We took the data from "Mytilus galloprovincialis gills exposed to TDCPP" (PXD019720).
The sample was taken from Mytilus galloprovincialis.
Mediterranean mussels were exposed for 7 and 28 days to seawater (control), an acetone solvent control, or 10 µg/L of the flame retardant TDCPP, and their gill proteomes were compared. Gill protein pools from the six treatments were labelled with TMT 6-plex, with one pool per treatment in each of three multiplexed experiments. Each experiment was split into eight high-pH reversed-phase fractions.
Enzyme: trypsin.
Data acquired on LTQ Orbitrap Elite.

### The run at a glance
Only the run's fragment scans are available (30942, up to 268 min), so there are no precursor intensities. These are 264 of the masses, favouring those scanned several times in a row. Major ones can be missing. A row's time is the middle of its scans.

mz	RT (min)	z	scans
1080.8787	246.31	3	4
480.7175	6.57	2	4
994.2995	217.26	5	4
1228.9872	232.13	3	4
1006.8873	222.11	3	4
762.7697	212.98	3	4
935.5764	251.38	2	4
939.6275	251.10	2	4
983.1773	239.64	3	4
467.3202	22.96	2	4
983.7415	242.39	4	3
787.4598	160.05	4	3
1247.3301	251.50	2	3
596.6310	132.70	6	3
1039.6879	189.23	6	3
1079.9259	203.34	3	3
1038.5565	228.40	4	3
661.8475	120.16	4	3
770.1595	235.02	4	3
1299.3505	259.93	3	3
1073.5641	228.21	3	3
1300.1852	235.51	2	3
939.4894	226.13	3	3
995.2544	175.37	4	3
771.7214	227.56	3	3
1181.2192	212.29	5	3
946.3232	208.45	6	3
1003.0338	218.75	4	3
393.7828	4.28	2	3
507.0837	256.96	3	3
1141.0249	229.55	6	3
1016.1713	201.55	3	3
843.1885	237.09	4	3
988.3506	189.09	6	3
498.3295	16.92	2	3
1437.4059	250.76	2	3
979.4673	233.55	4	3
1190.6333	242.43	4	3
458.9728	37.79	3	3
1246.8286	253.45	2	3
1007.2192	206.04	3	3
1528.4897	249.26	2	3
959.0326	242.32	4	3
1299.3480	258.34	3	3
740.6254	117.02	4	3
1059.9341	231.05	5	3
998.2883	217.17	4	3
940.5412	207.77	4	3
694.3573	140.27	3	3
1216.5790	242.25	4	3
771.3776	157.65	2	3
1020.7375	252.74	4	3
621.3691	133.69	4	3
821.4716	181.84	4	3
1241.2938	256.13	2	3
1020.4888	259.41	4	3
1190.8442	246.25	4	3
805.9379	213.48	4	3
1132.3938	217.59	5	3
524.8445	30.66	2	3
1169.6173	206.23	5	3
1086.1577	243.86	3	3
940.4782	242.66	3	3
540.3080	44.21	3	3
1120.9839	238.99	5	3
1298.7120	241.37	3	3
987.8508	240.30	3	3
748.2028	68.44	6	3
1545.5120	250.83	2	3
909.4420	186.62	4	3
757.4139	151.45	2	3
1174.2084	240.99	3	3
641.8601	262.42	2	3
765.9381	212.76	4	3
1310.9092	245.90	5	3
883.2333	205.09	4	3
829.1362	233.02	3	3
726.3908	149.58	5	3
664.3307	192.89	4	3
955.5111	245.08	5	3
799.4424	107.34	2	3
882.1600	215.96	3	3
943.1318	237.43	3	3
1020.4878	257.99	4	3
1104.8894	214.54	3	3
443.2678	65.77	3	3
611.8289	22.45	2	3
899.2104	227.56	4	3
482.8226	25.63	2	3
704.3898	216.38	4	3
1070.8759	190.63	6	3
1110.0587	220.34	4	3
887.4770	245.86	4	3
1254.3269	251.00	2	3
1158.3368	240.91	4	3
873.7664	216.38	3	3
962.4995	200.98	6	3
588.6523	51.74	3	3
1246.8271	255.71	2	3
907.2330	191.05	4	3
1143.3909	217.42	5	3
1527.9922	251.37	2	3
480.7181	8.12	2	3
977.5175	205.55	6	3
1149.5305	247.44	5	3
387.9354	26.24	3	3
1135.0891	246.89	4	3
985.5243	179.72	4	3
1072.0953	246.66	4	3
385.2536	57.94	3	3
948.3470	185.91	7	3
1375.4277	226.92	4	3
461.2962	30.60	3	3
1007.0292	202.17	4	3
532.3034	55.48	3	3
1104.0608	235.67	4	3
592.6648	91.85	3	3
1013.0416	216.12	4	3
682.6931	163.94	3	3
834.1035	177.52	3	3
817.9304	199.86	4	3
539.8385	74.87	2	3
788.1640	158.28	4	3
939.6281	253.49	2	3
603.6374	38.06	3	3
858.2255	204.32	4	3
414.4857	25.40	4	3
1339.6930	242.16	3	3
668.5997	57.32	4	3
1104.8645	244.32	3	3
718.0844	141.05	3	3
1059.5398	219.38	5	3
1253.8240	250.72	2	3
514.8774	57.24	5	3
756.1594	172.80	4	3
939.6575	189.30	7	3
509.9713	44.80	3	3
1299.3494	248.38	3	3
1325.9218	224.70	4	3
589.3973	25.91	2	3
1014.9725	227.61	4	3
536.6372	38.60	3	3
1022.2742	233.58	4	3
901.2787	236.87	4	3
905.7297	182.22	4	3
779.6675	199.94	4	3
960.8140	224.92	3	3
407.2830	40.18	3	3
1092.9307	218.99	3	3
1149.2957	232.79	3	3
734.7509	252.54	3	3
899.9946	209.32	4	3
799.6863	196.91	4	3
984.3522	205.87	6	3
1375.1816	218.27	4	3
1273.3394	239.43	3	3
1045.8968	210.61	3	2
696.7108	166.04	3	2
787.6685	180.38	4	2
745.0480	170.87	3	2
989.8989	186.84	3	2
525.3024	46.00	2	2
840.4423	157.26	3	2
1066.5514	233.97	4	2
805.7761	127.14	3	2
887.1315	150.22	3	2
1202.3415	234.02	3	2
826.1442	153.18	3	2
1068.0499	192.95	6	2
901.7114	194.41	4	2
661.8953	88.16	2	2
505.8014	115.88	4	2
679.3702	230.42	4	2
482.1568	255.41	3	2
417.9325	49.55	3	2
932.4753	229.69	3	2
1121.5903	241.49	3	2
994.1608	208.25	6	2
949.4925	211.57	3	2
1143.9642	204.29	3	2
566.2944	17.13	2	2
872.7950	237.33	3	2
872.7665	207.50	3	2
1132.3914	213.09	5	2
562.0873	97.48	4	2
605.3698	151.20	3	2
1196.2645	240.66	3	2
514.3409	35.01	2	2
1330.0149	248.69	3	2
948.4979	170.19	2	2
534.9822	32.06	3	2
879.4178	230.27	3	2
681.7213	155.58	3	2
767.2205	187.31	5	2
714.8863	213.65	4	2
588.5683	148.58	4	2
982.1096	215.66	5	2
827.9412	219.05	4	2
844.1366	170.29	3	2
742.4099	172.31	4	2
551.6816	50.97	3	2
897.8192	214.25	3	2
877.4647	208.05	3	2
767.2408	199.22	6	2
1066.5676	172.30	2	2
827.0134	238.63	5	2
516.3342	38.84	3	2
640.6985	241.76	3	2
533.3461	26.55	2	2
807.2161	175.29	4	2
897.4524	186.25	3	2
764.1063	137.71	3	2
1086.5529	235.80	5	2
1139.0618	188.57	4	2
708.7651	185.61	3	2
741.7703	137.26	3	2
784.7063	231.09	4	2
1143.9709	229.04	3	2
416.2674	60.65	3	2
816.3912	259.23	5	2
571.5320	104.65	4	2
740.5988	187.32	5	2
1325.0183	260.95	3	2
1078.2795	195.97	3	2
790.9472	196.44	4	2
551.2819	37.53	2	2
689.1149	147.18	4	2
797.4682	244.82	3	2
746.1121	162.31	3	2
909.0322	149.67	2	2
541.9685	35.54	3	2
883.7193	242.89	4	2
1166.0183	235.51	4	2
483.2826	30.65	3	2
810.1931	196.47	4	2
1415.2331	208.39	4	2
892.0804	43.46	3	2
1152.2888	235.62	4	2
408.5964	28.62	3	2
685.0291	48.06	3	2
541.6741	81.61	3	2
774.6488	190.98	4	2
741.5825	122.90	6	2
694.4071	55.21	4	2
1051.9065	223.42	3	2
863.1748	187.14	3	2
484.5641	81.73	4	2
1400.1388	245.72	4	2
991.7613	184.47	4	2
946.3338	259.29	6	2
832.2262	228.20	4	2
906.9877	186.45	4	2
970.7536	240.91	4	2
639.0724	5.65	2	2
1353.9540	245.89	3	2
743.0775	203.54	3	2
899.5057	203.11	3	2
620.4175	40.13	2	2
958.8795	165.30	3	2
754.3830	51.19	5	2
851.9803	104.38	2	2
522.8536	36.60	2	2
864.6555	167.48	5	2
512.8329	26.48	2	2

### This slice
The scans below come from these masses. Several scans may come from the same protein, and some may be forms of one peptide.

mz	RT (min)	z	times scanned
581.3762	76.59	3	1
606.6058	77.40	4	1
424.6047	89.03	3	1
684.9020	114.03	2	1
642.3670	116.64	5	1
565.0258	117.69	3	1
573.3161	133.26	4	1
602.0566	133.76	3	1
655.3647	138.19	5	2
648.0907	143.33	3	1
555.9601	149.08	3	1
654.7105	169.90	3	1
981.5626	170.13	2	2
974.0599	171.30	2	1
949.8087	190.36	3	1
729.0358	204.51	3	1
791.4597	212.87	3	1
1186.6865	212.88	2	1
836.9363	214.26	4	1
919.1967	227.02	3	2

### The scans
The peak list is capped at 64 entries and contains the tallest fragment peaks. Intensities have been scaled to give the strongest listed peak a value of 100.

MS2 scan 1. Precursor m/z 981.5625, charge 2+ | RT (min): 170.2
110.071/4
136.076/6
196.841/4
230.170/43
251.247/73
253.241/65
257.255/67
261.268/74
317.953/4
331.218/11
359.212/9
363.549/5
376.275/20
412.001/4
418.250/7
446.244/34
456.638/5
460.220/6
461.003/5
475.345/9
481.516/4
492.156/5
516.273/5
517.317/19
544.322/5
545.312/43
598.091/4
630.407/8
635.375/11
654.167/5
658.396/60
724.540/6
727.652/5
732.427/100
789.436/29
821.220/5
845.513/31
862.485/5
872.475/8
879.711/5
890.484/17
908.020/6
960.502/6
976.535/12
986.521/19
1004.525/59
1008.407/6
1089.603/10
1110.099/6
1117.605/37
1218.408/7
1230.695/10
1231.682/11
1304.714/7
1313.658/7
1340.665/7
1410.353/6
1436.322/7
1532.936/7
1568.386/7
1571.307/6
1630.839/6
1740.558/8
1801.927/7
Peak identities: 376.275: y1 +K[TMT6plex], 475.345: y2 +V, 635.375: y3 +C[Carbamidomethyl], 732.427: y4 +P, 845.513: y5 +L, 1304.714: y9, 359.212: b1 +[TMT6plex]-E, 446.244: b2 +S, 545.312: b3 +V, 658.396: b4 +I, 789.436: b5 +M, 890.484: b6 +T, 1004.525: b7 +N, 1117.605: b8 +I, 1230.695: b9 +L, 872.475: b6-H2O, 986.521: b7-H2O, 331.218: a1, 418.250: a2, 517.317: a3, 862.485: a6, 976.535: a7, 460.220: int(IMTN), 230.170: whole tag
Interpretation: [TMT6plex]-ESVIMTNILPC[Carbamidomethyl]VK[TMT6plex]
Confidence: confident, 99%
Protein: Serine/threonine-protein phosphatase 2A regulatory subunit A (MGAL_10B028679, A0A8B6HB25)

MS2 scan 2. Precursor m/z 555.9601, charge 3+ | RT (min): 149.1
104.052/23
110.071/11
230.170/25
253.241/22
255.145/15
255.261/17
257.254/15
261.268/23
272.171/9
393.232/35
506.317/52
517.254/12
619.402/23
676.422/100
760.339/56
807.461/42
Peak identities: 272.171: y2 +PR, 517.254: y4 +NM, 760.339: y6 +NE, 393.232: b1 +[TMT6plex]-Y, 506.317: b2 +I, 619.402: b3 +I, 676.422: b4 +G, 807.461: b5 +M, 255.145: y2-NH3, 104.052: M immonium, 230.170: whole tag
Interpretation: [TMT6plex]-YIIGMVNENMPR
Confidence: confident, 99%
Protein: Acetyl-CoA hydrolase (MGAL_10B032800, A0A8B6EXG2)

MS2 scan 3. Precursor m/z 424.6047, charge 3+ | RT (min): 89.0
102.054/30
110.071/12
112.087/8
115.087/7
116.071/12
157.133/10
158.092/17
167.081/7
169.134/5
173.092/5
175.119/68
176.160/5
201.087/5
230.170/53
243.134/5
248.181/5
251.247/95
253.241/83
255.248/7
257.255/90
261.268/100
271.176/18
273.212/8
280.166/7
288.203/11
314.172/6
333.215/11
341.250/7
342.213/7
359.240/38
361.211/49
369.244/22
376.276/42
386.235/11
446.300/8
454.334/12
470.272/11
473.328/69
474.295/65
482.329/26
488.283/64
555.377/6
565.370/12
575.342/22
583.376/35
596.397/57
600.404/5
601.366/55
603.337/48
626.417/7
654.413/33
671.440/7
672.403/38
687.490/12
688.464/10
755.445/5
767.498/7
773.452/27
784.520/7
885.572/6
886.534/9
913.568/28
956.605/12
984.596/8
Peak identities: 175.119: y1 +R, 288.203: y2 +L, 359.240: y3 +A, 488.283: y4 +E, 601.366: y5 +L, 672.403: y6 +A, 773.452: y7 +T, 886.534: y8 +I, 600.404: b3 +[TMT6plex]-RIT, 671.440: b4 +A, 784.520: b5 +L, 913.568: b6 +E, 984.596: b7 +A, 158.092: y1-NH3, 271.176: y2-NH3, 342.213: y3-NH3, 470.272: y4-H2O, 755.445: y7-H2O, 482.329: b2-NH3, 583.376: b3-NH3, 654.413: b4-NH3, 767.498: b5-NH3, 885.572: a6, 956.605: a7, 314.172: int(ALE), 102.054: E immonium, 112.087: R-NH3 immonium, 230.170: whole tag
Interpretation: [TMT6plex]-RITALEALR
Confidence: confident, 99%
Protein: calcium/calmodulin-dependent protein kinase (MGAL_10B033051, A0A8B6CT41)

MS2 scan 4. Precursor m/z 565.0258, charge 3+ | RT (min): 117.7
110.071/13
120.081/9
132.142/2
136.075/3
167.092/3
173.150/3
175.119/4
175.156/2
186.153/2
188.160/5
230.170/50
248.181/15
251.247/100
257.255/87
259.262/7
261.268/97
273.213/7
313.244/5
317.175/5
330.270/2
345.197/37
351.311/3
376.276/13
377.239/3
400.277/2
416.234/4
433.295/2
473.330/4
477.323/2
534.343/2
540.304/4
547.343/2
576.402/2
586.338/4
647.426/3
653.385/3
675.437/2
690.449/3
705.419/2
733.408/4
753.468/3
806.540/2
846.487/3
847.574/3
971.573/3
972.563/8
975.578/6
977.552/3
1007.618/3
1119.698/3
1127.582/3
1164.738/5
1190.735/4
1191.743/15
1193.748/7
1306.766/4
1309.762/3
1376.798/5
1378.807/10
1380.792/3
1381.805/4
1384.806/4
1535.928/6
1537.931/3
Peak identities: 376.276: y1 +K[TMT6plex], 847.574: y3 +NK[TMT6plex], 1164.738: y6 +GFI, 345.197: b1 +[TMT6plex]-N[Deamidated], 416.234: b2 +A, 586.338: b4 +IG, 733.408: b5 +F, 846.487: b6 +I, 120.081: F immonium, 230.170: whole tag
Interpretation: [TMT6plex]-N[Deamidated]AIGFINK[TMT6plex]K[TMT6plex]
Confidence: probable, 90%
Protein: Advillin (MGAL_10B091153, A0A8B6C281)

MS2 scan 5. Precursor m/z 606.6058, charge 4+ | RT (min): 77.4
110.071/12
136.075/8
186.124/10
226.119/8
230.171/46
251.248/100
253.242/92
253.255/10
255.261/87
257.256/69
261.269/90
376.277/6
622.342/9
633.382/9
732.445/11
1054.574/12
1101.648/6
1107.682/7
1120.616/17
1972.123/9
Peak identities: 376.277: y1 +K[TMT6plex], 633.382: y3 +QE, 732.445: y4 +V, 1120.616: y7 +PQY, 622.342: b4, 136.075: Y immonium, 230.171: whole tag
Interpretation: [TMT6plex]-STFGK[TMT6plex]PARPQYVQEK[TMT6plex]
Confidence: probable, 90%
Protein: Uncharacterized protein (MGAL_10B038137, A0A8B6EX58)

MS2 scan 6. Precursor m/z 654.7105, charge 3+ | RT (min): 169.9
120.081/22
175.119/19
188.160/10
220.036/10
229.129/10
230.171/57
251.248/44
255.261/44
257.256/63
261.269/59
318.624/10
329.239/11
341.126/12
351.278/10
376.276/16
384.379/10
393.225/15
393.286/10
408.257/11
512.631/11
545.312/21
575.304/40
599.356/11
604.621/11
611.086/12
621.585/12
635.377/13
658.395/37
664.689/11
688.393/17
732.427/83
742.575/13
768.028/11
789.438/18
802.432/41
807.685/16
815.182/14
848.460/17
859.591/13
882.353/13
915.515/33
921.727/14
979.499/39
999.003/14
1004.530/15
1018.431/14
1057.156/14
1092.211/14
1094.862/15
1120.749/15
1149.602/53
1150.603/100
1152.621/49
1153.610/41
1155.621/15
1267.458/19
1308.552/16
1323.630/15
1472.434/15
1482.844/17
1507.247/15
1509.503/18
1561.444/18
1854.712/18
The same neutral mass as scan 1, in a different charge state and at about the same time. Shared peaks include scan 1's b3, b4, b5, b7, y1, y3 and y4.
Peak identities: 376.276: y1 +K[TMT6plex], 635.377: y3 +C[Carbamidomethyl]V, 732.427: y4 +P, 545.312: b3 +[TMT6plex]-ESV, 658.395: b4 +I, 789.438: b5 +M, 1004.530: b7 +TN, 230.171: whole tag
Interpretation: [TMT6plex]-ESVIMTNILPC[Carbamidomethyl]VK[TMT6plex]
Confidence: probable, 90%
Protein: Serine/threonine-protein phosphatase 2A regulatory subunit A (MGAL_10B028679, A0A8B6HB25)

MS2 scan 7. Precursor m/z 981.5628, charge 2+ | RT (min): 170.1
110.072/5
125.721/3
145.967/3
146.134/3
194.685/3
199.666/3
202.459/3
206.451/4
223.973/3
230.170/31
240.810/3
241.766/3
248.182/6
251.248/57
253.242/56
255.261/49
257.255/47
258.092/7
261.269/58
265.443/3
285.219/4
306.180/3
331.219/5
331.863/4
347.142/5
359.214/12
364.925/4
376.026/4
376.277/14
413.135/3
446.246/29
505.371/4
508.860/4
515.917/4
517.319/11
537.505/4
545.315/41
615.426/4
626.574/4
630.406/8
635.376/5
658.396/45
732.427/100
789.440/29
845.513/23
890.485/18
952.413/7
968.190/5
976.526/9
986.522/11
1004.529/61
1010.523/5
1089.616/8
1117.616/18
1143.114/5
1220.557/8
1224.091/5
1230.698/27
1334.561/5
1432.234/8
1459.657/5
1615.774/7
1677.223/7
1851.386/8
Same precursor as scan 1 and at about the same time. Recurring here: that scan's b6, b7, b8, b9, y1, y3, y4 and y5.
Peak identities: 376.277: y1 +K[TMT6plex], 635.376: y3 +C[Carbamidomethyl]V, 732.427: y4 +P, 845.513: y5 +L, 359.214: b1 +[TMT6plex]-E, 446.246: b2 +S, 545.315: b3 +V, 658.396: b4 +I, 789.440: b5 +M, 890.485: b6 +T, 1004.529: b7 +N, 1117.616: b8 +I, 1230.698: b9 +L, 986.522: b7-H2O, 331.219: a1, 517.319: a3, 630.406: a4, 1089.616: a8, 258.092: int(PC[Carbamidomethyl]), 230.170: whole tag
Interpretation: [TMT6plex]-ESVIMTNILPC[Carbamidomethyl]VK[TMT6plex]
Confidence: confident, 99%
Protein: Serine/threonine-protein phosphatase 2A regulatory subunit A (MGAL_10B028679, A0A8B6HB25)

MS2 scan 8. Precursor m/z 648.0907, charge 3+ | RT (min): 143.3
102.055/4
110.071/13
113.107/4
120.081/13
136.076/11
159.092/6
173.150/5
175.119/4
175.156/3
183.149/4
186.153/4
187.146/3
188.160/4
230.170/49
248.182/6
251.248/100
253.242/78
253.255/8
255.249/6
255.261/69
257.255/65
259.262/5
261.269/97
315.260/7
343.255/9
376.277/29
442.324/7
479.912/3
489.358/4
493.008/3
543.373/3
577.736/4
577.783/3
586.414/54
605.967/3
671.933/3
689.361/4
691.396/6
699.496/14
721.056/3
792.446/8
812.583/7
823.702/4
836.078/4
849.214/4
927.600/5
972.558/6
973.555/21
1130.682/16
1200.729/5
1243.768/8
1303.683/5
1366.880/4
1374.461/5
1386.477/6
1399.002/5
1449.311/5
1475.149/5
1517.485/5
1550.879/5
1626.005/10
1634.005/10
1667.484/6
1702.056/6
Peak identities: 376.277: y1 +K[TMT6plex], 489.358: y2 +I, 586.414: y3 +P, 699.496: y4 +L, 812.583: y5 +I, 343.255: b1 +[TMT6plex]-L, 442.324: b2 +V, 543.373: b3 +T, 1130.682: b6 +K[TMT6plex]DD, 1243.768: b7 +I, 315.260: a1, 230.170: whole tag
Interpretation: [TMT6plex]-LVTK[TMT6plex]DDILPIK[TMT6plex]
Confidence: confident, 99%
Protein: Peroxisomal ATPase PEX6 (MGAL_10B039996, A0A8B6EMB8)

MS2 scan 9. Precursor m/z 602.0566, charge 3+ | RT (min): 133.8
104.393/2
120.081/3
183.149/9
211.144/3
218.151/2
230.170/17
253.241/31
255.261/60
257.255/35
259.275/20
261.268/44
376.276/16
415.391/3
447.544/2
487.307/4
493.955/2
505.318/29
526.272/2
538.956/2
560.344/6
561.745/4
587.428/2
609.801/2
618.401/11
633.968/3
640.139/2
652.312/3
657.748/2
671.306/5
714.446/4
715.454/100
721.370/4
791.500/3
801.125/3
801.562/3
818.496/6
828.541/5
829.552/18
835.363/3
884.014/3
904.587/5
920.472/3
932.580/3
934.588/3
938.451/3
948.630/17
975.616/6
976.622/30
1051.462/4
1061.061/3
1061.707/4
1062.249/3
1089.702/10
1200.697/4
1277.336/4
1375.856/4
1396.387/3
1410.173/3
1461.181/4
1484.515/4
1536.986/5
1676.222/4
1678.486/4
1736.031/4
Peak identities: 376.276: y1 +K[TMT6plex], 505.318: y2 +E, 618.401: y3 +I, 715.454: y4 +P, 828.541: y5 +I, 975.616: y6 +F, 587.428: b1 +[TMT6plex]-K[TMT6plex], 829.552: b3 +EI, 976.622: b4 +F, 1089.702: b5 +I, 487.307: y2-H2O, 1200.697: y8-NH3, 801.562: a3, 948.630: a4, 1061.707: a5, 120.081: F immonium, 230.170: whole tag
Interpretation: [TMT6plex]-K[TMT6plex]EIFIPIEK[TMT6plex]
Confidence: confident, 99%
Protein: SHSP domain-containing protein (MGAL_10B047639, A0A8B6BF70)

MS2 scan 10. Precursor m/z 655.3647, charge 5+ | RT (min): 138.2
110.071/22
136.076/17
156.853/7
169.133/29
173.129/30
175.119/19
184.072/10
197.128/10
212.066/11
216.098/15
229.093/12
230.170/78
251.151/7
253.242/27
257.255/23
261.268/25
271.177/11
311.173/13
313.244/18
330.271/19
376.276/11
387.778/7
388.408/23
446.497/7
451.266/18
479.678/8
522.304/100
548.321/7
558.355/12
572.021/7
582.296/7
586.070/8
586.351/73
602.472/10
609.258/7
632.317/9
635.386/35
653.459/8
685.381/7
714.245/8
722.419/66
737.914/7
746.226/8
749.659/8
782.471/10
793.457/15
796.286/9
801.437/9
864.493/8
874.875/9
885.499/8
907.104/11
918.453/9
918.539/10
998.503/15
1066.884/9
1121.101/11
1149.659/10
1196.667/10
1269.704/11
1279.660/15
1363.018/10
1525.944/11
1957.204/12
Peak identities: 175.119: y1 +R, 451.266: y3 +YI, 522.304: y4 +A, 635.386: y5 +I, 722.419: y6 +S, 793.457: y7 +A, 864.493: y8 +A, 229.093: b2 +NN, 586.351: b3 +K[TMT6plex], 782.471: b5 +PV, 271.177: y2-NH3, 212.066: b2-NH3, 558.355: a3, 169.133: int(PV-CO), 197.128: int(PV), 216.098: int(NT), 251.151: int(HL), 311.173: int(PVN), 110.071: H immonium, 136.076: Y immonium, 230.170: whole tag
Interpretation: NNK[TMT6plex]PVNTSILTPHVHLLGEDAASIAYIR
Confidence: probable, 90%
Protein: calcium/calmodulin-dependent protein kinase (MGAL_10B033051, A0A8B6CT41)

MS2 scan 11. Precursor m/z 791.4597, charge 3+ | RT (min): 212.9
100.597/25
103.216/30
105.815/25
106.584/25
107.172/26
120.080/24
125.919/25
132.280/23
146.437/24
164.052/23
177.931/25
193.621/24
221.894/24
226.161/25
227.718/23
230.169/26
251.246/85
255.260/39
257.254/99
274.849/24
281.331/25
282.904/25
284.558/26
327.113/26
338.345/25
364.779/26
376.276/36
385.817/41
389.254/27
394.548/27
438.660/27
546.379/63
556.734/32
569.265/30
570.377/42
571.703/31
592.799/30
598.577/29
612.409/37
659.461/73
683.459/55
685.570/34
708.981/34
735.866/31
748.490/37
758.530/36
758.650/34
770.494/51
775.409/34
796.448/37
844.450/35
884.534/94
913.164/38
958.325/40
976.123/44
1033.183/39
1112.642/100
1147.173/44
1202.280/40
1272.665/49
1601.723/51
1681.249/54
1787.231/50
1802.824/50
Peak identities: 376.276: y1 +K[TMT6plex], 546.379: y3 +GI, 659.461: y4 +I, 758.530: y5 +V, 570.377: b3 +[TMT6plex]-LNI, 683.459: b4 +I, 770.494: b5 +S, 884.534: b6 +N, 1112.642: b8 +LD, 1272.665: b9 +C[Carbamidomethyl], 230.169: whole tag
Interpretation: [TMT6plex]-LNIISNLDC[Carbamidomethyl]VNEVIGIK[TMT6plex]
Confidence: confident, 99%
Protein: Serine/threonine-protein phosphatase 2A regulatory subunit A (MGAL_10B028679, A0A8B6HB25)

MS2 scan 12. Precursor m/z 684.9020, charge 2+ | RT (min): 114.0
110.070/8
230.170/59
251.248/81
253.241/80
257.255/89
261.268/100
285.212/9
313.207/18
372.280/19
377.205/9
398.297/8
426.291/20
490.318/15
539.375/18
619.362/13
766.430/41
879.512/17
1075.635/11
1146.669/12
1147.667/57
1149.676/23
Peak identities: 490.318: y3 +GGK[TMT6plex], 619.362: y4 +E, 766.430: y5 +F, 879.512: y6 +I, 377.205: b1 +[TMT6plex]-M[Oxidation], 426.291: b2-CH4SO, 539.375: b3-CH4SO, 230.170: whole tag
Interpretation: [TMT6plex]-M[Oxidation]IIFEGGK[TMT6plex]
Confidence: probable, 90%
Protein: Advillin (MGAL_10B091153, A0A8B6C281)

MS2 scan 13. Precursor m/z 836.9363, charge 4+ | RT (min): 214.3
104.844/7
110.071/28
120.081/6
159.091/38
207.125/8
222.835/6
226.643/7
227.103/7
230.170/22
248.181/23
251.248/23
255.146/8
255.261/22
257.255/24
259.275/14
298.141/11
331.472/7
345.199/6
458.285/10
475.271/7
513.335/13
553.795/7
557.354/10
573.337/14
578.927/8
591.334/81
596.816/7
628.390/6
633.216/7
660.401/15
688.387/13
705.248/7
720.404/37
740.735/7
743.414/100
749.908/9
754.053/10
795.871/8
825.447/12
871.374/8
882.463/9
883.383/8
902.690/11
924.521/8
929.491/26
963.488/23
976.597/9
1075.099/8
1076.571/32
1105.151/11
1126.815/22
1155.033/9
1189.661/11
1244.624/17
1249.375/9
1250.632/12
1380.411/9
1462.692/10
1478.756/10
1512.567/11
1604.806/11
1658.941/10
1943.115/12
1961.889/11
Peak identities: 513.335: y2 +HK[TMT6plex], 660.401: y3 +F, 963.488: y6 +GMD, 1076.571: y7 +I, 1189.661: y8 +I, 591.334: b3 +[TMT6plex]-FVD, 688.387: b4 +P, 825.447: b5 +H, 924.521: b6 +V, 298.141: int(PEA), 110.071: H immonium, 120.081: F immonium, 230.170: whole tag
Interpretation: [TMT6plex]-FVDPHVTC[Carbamidomethyl]FEPEALGNLIIGMDFHK[TMT6plex]
Confidence: probable, 90%
Protein: calcium/calmodulin-dependent protein kinase (MGAL_10B033051, A0A8B6CT41)

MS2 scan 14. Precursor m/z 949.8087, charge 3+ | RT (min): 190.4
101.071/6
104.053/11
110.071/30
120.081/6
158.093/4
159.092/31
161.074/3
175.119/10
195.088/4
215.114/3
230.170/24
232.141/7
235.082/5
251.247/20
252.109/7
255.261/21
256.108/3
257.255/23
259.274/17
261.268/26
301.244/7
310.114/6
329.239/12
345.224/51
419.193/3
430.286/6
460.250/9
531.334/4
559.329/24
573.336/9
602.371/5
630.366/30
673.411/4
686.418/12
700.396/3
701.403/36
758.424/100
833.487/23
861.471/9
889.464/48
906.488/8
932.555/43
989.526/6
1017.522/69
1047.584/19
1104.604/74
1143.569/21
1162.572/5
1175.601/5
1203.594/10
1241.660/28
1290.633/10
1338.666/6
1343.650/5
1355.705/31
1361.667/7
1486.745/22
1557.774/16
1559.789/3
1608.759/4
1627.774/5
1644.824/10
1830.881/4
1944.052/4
Peak identities: 175.119: y1 +R, 232.141: y2 +G, 345.224: y3 +L, 460.250: y4 +D, 573.336: y5 +L, 686.418: y6 +I, 833.487: y7 +F, 932.555: y8 +V, 1047.584: y9 +D, 1104.604: y10 +G, 1241.660: y11 +H, 1355.705: y12 +N, 1486.745: y13 +M, 1557.774: y14 +A, 1644.824: y15 +S, 1830.881: y16 +W, 329.239: b1 +[TMT6plex]-V, 430.286: b2 +T, 559.329: b3 +E, 630.366: b4 +A, 701.403: b5 +A, 758.424: b6 +G, 889.464: b7 +M, 1017.522: b8 +Q, 1203.594: b9 +W, 1290.633: b10 +S, 1361.667: b11 +A, 158.093: y1-NH3, 215.114: y2-NH3, 1627.774: y15-NH3, 1343.650: b11-H2O, 301.244: a1, 531.334: a3, 602.371: a4, 673.411: a5, 861.471: a7, 989.526: a8, 1175.601: a9, 195.088: int(HG), 252.109: int(NH), 310.114: int(HGD), 419.193: int(GDVF), 101.071: Q immonium, 104.053: M immonium, 110.071: H immonium, 120.081: F immonium, 159.092: W immonium, 230.170: whole tag
Interpretation: [TMT6plex]-VTEAAGMQWSAMNHGDVFILDLGR
Confidence: confident, 99%
Protein: Advillin (MGAL_10B091153, A0A8B6C281)

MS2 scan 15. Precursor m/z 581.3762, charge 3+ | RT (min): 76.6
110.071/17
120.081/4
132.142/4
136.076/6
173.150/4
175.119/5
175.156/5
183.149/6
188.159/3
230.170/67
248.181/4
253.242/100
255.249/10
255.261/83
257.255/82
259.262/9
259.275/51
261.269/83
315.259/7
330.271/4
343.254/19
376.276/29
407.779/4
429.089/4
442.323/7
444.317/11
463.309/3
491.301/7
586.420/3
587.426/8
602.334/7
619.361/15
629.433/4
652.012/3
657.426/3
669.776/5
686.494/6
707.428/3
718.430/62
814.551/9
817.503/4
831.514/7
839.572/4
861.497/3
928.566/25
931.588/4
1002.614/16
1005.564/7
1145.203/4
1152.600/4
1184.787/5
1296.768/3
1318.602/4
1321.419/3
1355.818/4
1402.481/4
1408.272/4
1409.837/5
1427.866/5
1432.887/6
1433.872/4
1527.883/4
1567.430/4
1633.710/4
Peak identities: 376.276: y1 +K[TMT6plex], 491.301: y2 +D, 619.361: y3 +Q, 718.430: y4 +V, 831.514: y5 +I, 928.566: y6 +P, 587.426: b1 +[TMT6plex]-K[TMT6plex], 686.494: b2 +V, 814.551: b3 +Q, 407.779: b3^2+, 602.334: y3-NH3, 230.170: whole tag
Interpretation: [TMT6plex]-K[TMT6plex]VQPIVQDK[TMT6plex]
Confidence: confident, 99%
Protein: peptidylglycine monooxygenase (MGAL_10B050648, A0A8B6CK42)

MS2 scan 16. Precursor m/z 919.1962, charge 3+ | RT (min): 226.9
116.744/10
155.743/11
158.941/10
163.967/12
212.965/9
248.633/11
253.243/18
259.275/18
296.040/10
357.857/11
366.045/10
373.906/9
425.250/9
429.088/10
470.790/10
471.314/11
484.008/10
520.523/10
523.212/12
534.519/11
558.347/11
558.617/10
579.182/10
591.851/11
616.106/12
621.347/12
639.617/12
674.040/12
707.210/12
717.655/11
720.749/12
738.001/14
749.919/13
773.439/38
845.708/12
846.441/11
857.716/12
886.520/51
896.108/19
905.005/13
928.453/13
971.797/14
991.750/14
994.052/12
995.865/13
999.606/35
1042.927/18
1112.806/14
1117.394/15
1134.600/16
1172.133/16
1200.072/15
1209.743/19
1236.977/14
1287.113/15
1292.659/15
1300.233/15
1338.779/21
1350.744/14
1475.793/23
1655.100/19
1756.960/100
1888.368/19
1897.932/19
Peak identities: 1134.600: y7, 1475.793: y10 +VEL, 1756.960: y13 +PAI, 471.314: b2 +[TMT6plex]-QL, 558.347: b3 +S, 773.439: b5 +QS, 886.520: b6 +L, 999.606: b7 +L
Interpretation: [TMT6plex]-QLSQSLLPAIVELAEDTK[TMT6plex]WR
Confidence: probable, 90%
Protein: Serine/threonine-protein phosphatase 2A regulatory subunit A (MGAL_10B028679, A0A8B6HB25)

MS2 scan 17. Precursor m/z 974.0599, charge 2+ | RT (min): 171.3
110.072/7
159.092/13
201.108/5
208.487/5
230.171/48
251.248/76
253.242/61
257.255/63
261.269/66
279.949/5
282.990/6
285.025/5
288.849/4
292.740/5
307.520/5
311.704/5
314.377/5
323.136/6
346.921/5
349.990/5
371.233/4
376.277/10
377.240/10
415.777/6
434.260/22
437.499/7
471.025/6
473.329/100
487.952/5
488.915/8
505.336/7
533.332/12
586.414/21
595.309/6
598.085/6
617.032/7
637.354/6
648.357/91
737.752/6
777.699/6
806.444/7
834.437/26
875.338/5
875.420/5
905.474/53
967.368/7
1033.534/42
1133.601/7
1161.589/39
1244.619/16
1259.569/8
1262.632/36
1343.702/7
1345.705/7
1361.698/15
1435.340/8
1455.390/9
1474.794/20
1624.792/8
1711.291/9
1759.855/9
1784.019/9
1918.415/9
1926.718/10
Peak identities: 376.277: y1 +K[TMT6plex], 473.329: y2 +P, 586.414: y3 +I, 377.240: b1 +[TMT6plex]-F, 434.260: b2 +G, 533.332: b3 +V, 648.357: b4 +D, 834.437: b5 +W, 905.474: b6 +A, 1033.534: b7 +Q, 1161.589: b8 +Q, 1262.632: b9 +T, 1361.698: b10 +V, 1474.794: b11 +I, 1244.619: b9-H2O, 1343.702: b10-H2O, 505.336: a3, 806.444: a5, 1133.601: a8, 159.092: W immonium, 230.171: whole tag
Interpretation: [TMT6plex]-FGVDWAQQTVIPK[TMT6plex]
Confidence: confident, 99%
Protein: Serine/threonine-protein phosphatase 2A regulatory subunit A (MGAL_10B028679, A0A8B6HB25)

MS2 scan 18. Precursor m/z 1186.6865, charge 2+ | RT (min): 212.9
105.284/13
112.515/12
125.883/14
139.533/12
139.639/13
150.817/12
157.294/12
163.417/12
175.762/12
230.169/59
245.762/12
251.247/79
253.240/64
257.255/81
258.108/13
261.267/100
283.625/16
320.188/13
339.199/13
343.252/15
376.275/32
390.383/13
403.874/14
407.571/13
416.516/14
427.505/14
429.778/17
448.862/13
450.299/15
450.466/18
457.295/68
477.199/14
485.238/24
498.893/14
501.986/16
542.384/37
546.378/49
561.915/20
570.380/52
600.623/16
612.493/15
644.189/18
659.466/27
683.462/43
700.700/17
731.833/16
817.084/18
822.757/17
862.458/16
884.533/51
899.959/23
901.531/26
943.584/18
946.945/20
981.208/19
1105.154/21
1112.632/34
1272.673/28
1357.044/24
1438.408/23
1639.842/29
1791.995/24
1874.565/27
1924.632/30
The same neutral mass as scan 11, in a different charge state and at about the same time. Recurring here: scan 11's b3, b4, b6, b8, b9, y1, y3 and y4.
Peak identities: 376.275: y1 +K[TMT6plex], 546.378: y3 +GI, 659.466: y4 +I, 343.252: b1 +[TMT6plex]-L, 457.295: b2 +N, 570.380: b3 +I, 683.462: b4 +I, 884.533: b6 +SN, 1112.632: b8 +LD, 1272.673: b9 +C[Carbamidomethyl], 542.384: a3, 230.169: whole tag
Interpretation: [TMT6plex]-LNIISNLDC[Carbamidomethyl]VNEVIGIK[TMT6plex]
Confidence: confident, 99%
Protein: Serine/threonine-protein phosphatase 2A regulatory subunit A (MGAL_10B028679, A0A8B6HB25)

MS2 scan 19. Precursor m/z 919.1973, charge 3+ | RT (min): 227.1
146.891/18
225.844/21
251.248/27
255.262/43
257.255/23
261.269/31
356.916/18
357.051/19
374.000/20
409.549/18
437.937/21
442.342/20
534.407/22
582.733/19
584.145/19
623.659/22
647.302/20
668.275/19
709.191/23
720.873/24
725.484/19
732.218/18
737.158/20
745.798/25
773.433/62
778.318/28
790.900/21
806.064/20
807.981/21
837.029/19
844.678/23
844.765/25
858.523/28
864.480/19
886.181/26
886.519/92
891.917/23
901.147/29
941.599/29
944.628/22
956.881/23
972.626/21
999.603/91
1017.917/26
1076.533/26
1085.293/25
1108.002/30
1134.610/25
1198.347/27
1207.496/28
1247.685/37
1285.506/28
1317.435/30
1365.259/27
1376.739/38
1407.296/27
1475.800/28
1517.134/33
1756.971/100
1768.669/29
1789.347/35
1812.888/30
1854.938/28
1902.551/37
The same precursor as scan 16 and at about the same time. Shared peaks include that scan's b5, b6, b7, y7, y10 and y13.
Peak identities: 1134.610: y7, 1247.685: y8 +L, 1376.739: y9 +E, 1475.800: y10 +V, 1756.971: y13 +PAI, 773.433: b5, 886.519: b6 +L, 999.603: b7 +L, 858.523: a6
Interpretation: [TMT6plex]-QLSQSLLPAIVELAEDTK[TMT6plex]WR
Confidence: probable, 90%
Protein: Serine/threonine-protein phosphatase 2A regulatory subunit A (MGAL_10B028679, A0A8B6HB25)

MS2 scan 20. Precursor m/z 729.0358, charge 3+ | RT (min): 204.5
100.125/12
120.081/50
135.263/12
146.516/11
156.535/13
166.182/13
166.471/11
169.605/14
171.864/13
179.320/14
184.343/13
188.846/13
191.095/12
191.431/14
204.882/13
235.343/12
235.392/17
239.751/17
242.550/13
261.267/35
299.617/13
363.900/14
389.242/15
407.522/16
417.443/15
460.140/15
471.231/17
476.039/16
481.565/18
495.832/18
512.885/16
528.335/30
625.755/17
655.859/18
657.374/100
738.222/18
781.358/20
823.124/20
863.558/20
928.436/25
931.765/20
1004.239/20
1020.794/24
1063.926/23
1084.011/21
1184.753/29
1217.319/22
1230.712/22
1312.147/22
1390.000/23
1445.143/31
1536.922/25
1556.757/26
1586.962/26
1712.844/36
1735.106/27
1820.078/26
Peak identities: 781.358: y6, 928.436: y7 +F, 528.335: b3 +[TMT6plex]-QGL, 657.374: b4 +E, 120.081: F immonium
Interpretation: [TMT6plex]-QGLEPPTFTGFFGTWDR
Confidence: probable, 90%
Protein: Advillin (MGAL_10B091153, A0A8B6C281)

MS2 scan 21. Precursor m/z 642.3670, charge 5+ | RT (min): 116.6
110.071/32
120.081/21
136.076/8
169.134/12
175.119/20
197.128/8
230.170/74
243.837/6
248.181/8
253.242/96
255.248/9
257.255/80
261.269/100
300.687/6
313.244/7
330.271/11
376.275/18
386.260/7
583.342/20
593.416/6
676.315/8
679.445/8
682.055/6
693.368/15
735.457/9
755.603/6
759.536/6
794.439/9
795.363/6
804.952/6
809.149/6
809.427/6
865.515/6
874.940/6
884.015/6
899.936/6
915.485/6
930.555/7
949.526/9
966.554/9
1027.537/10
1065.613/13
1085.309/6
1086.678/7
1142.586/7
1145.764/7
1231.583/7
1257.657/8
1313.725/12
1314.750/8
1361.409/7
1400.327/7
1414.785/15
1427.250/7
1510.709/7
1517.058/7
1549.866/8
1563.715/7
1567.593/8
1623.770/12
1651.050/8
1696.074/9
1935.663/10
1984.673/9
Peak identities: 175.119: y1 +R, 679.445: y3 +K[TMT6plex]F, 865.515: y5 +AD, 966.554: y6 +T, 1065.613: y7 +V, 1313.725: y9 +FT, 1414.785: y10 +T, 300.687: b3^2+ +[TMT6plex]-VRD, 1027.537: b7, 949.526: y6-NH3, 583.342: b3-NH3, 794.439: b5-NH3, 120.081: F immonium, 230.170: whole tag
Interpretation: [TMT6plex]-VRDPNTDNVK[TMT6plex]PVTFTVTADK[TMT6plex]FR
Confidence: probable, 90%
Protein: COMM domain-containing protein (MGAL_10B009257, A0A8B6HQD8)

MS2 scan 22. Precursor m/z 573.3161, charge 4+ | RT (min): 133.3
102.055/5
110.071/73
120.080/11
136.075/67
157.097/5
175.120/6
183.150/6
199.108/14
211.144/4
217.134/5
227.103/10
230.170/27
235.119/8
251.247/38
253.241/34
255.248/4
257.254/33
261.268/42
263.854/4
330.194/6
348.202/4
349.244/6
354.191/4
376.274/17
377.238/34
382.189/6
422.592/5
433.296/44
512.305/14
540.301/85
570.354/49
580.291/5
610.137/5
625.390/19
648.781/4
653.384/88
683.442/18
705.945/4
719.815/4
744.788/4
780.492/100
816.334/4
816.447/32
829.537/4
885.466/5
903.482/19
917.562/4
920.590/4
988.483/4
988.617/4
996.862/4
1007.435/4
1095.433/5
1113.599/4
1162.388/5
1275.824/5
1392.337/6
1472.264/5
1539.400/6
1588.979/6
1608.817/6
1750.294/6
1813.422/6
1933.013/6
Peak identities: 376.274: y1 +K[TMT6plex], 433.296: y2 +G, 570.354: y3 +H, 683.442: y4 +I, 780.492: y5 +P, 377.238: b1 +[TMT6plex]-F, 540.301: b2 +Y, 653.384: b3 +L, 816.447: b4 +Y, 903.482: b5 +S, 885.466: b5-H2O, 349.244: a1, 512.305: a2, 625.390: a3, 183.150: int(PI-CO), 199.108: int(PE-CO), 211.144: int(PI), 227.103: int(PE), 235.119: int(HP), 348.202: int(HPI), 382.189: int(PFH), 102.055: E immonium, 110.071: H immonium, 120.080: F immonium, 136.075: Y immonium, 230.170: whole tag
Interpretation: [TMT6plex]-FYLYSPEPFHPIHGK[TMT6plex]
Confidence: confident, 99%
Protein: Acetyl-CoA hydrolase (MGAL_10B032800, A0A8B6EXG2)

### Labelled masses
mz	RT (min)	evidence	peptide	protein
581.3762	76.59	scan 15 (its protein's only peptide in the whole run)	[TMT6plex]-K[TMT6plex]VQPIVQDK[TMT6plex]	peptidylglycine monooxygenase (A0A8B6CK42) (rests on one peptide)
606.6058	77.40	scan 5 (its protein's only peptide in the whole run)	[TMT6plex]-STFGK[TMT6plex]PARPQYVQEK[TMT6plex]	Uncharacterized protein (A0A8B6EX58) (rests on one peptide)
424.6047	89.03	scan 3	[TMT6plex]-RITALEALR	calcium/calmodulin-dependent protein kinase (A0A8B6CT41)
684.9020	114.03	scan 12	[TMT6plex]-M[Oxidation]IIFEGGK[TMT6plex]	Advillin (A0A8B6C281)
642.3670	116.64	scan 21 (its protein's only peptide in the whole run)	[TMT6plex]-VRDPNTDNVK[TMT6plex]PVTFTVTADK[TMT6plex]FR	COMM domain-containing protein (A0A8B6HQD8) (rests on one peptide)
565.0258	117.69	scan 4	[TMT6plex]-N[Deamidated]AIGFINK[TMT6plex]K[TMT6plex]	Advillin (A0A8B6C281)
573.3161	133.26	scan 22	[TMT6plex]-FYLYSPEPFHPIHGK[TMT6plex]	Acetyl-CoA hydrolase (A0A8B6EXG2)
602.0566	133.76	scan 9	[TMT6plex]-K[TMT6plex]EIFIPIEK[TMT6plex]	SHSP domain-containing protein (A0A8B6BF70)
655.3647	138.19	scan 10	NNK[TMT6plex]PVNTSILTPHVHLLGEDAASIAYIR	calcium/calmodulin-dependent protein kinase (A0A8B6CT41)
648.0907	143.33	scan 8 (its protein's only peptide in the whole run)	[TMT6plex]-LVTK[TMT6plex]DDILPIK[TMT6plex]	Peroxisomal ATPase PEX6 (A0A8B6EMB8) (rests on one peptide)
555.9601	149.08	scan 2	[TMT6plex]-YIIGMVNENMPR	Acetyl-CoA hydrolase (A0A8B6EXG2)
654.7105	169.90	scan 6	[TMT6plex]-ESVIMTNILPC[Carbamidomethyl]VK[TMT6plex]	Serine/threonine-protein phosphatase 2A regulatory subunit A (A0A8B6HB25)
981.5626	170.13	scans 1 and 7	[TMT6plex]-ESVIMTNILPC[Carbamidomethyl]VK[TMT6plex]	Serine/threonine-protein phosphatase 2A regulatory subunit A (A0A8B6HB25)
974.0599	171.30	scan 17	[TMT6plex]-FGVDWAQQTVIPK[TMT6plex]	Serine/threonine-protein phosphatase 2A regulatory subunit A (A0A8B6HB25)
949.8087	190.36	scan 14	[TMT6plex]-VTEAAGMQWSAMNHGDVFILDLGR	Advillin (A0A8B6C281)
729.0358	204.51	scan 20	[TMT6plex]-QGLEPPTFTGFFGTWDR	Advillin (A0A8B6C281)
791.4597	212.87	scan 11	[TMT6plex]-LNIISNLDC[Carbamidomethyl]VNEVIGIK[TMT6plex]	Serine/threonine-protein phosphatase 2A regulatory subunit A (A0A8B6HB25)
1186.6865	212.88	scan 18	[TMT6plex]-LNIISNLDC[Carbamidomethyl]VNEVIGIK[TMT6plex]	Serine/threonine-protein phosphatase 2A regulatory subunit A (A0A8B6HB25)
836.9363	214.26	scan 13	[TMT6plex]-FVDPHVTC[Carbamidomethyl]FEPEALGNLIIGMDFHK[TMT6plex]	calcium/calmodulin-dependent protein kinase (A0A8B6CT41)
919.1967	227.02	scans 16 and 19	[TMT6plex]-QLSQSLLPAIVELAEDTK[TMT6plex]WR	Serine/threonine-protein phosphatase 2A regulatory subunit A (A0A8B6HB25)

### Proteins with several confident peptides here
- Scans 1, 6, 7, 11, 16, 17, 18 and 19: 4 peptides of Serine/threonine-protein phosphatase 2A regulatory subunit A (MGAL_10B028679, A0A8B6HB25). These scans cover residues 320-332, 383-419 and 474-486 of its 590 residues.
- Scans 2 and 22: 2 peptides of Acetyl-CoA hydrolase (MGAL_10B032800, A0A8B6EXG2). These scans cover residues 789-803 and 949-960 of its 1239 residues.
- Scans 3, 10 and 13: 3 peptides of calcium/calmodulin-dependent protein kinase (MGAL_10B033051, A0A8B6CT41). These scans cover residues 259-267, 386-410 and 420-447 of its 492 residues.
- Scans 4, 12, 14 and 20: 4 peptides of Advillin (MGAL_10B091153, A0A8B6C281). These scans cover residues 152-175, 322-330, 501-508 and 708-724 of its 794 residues.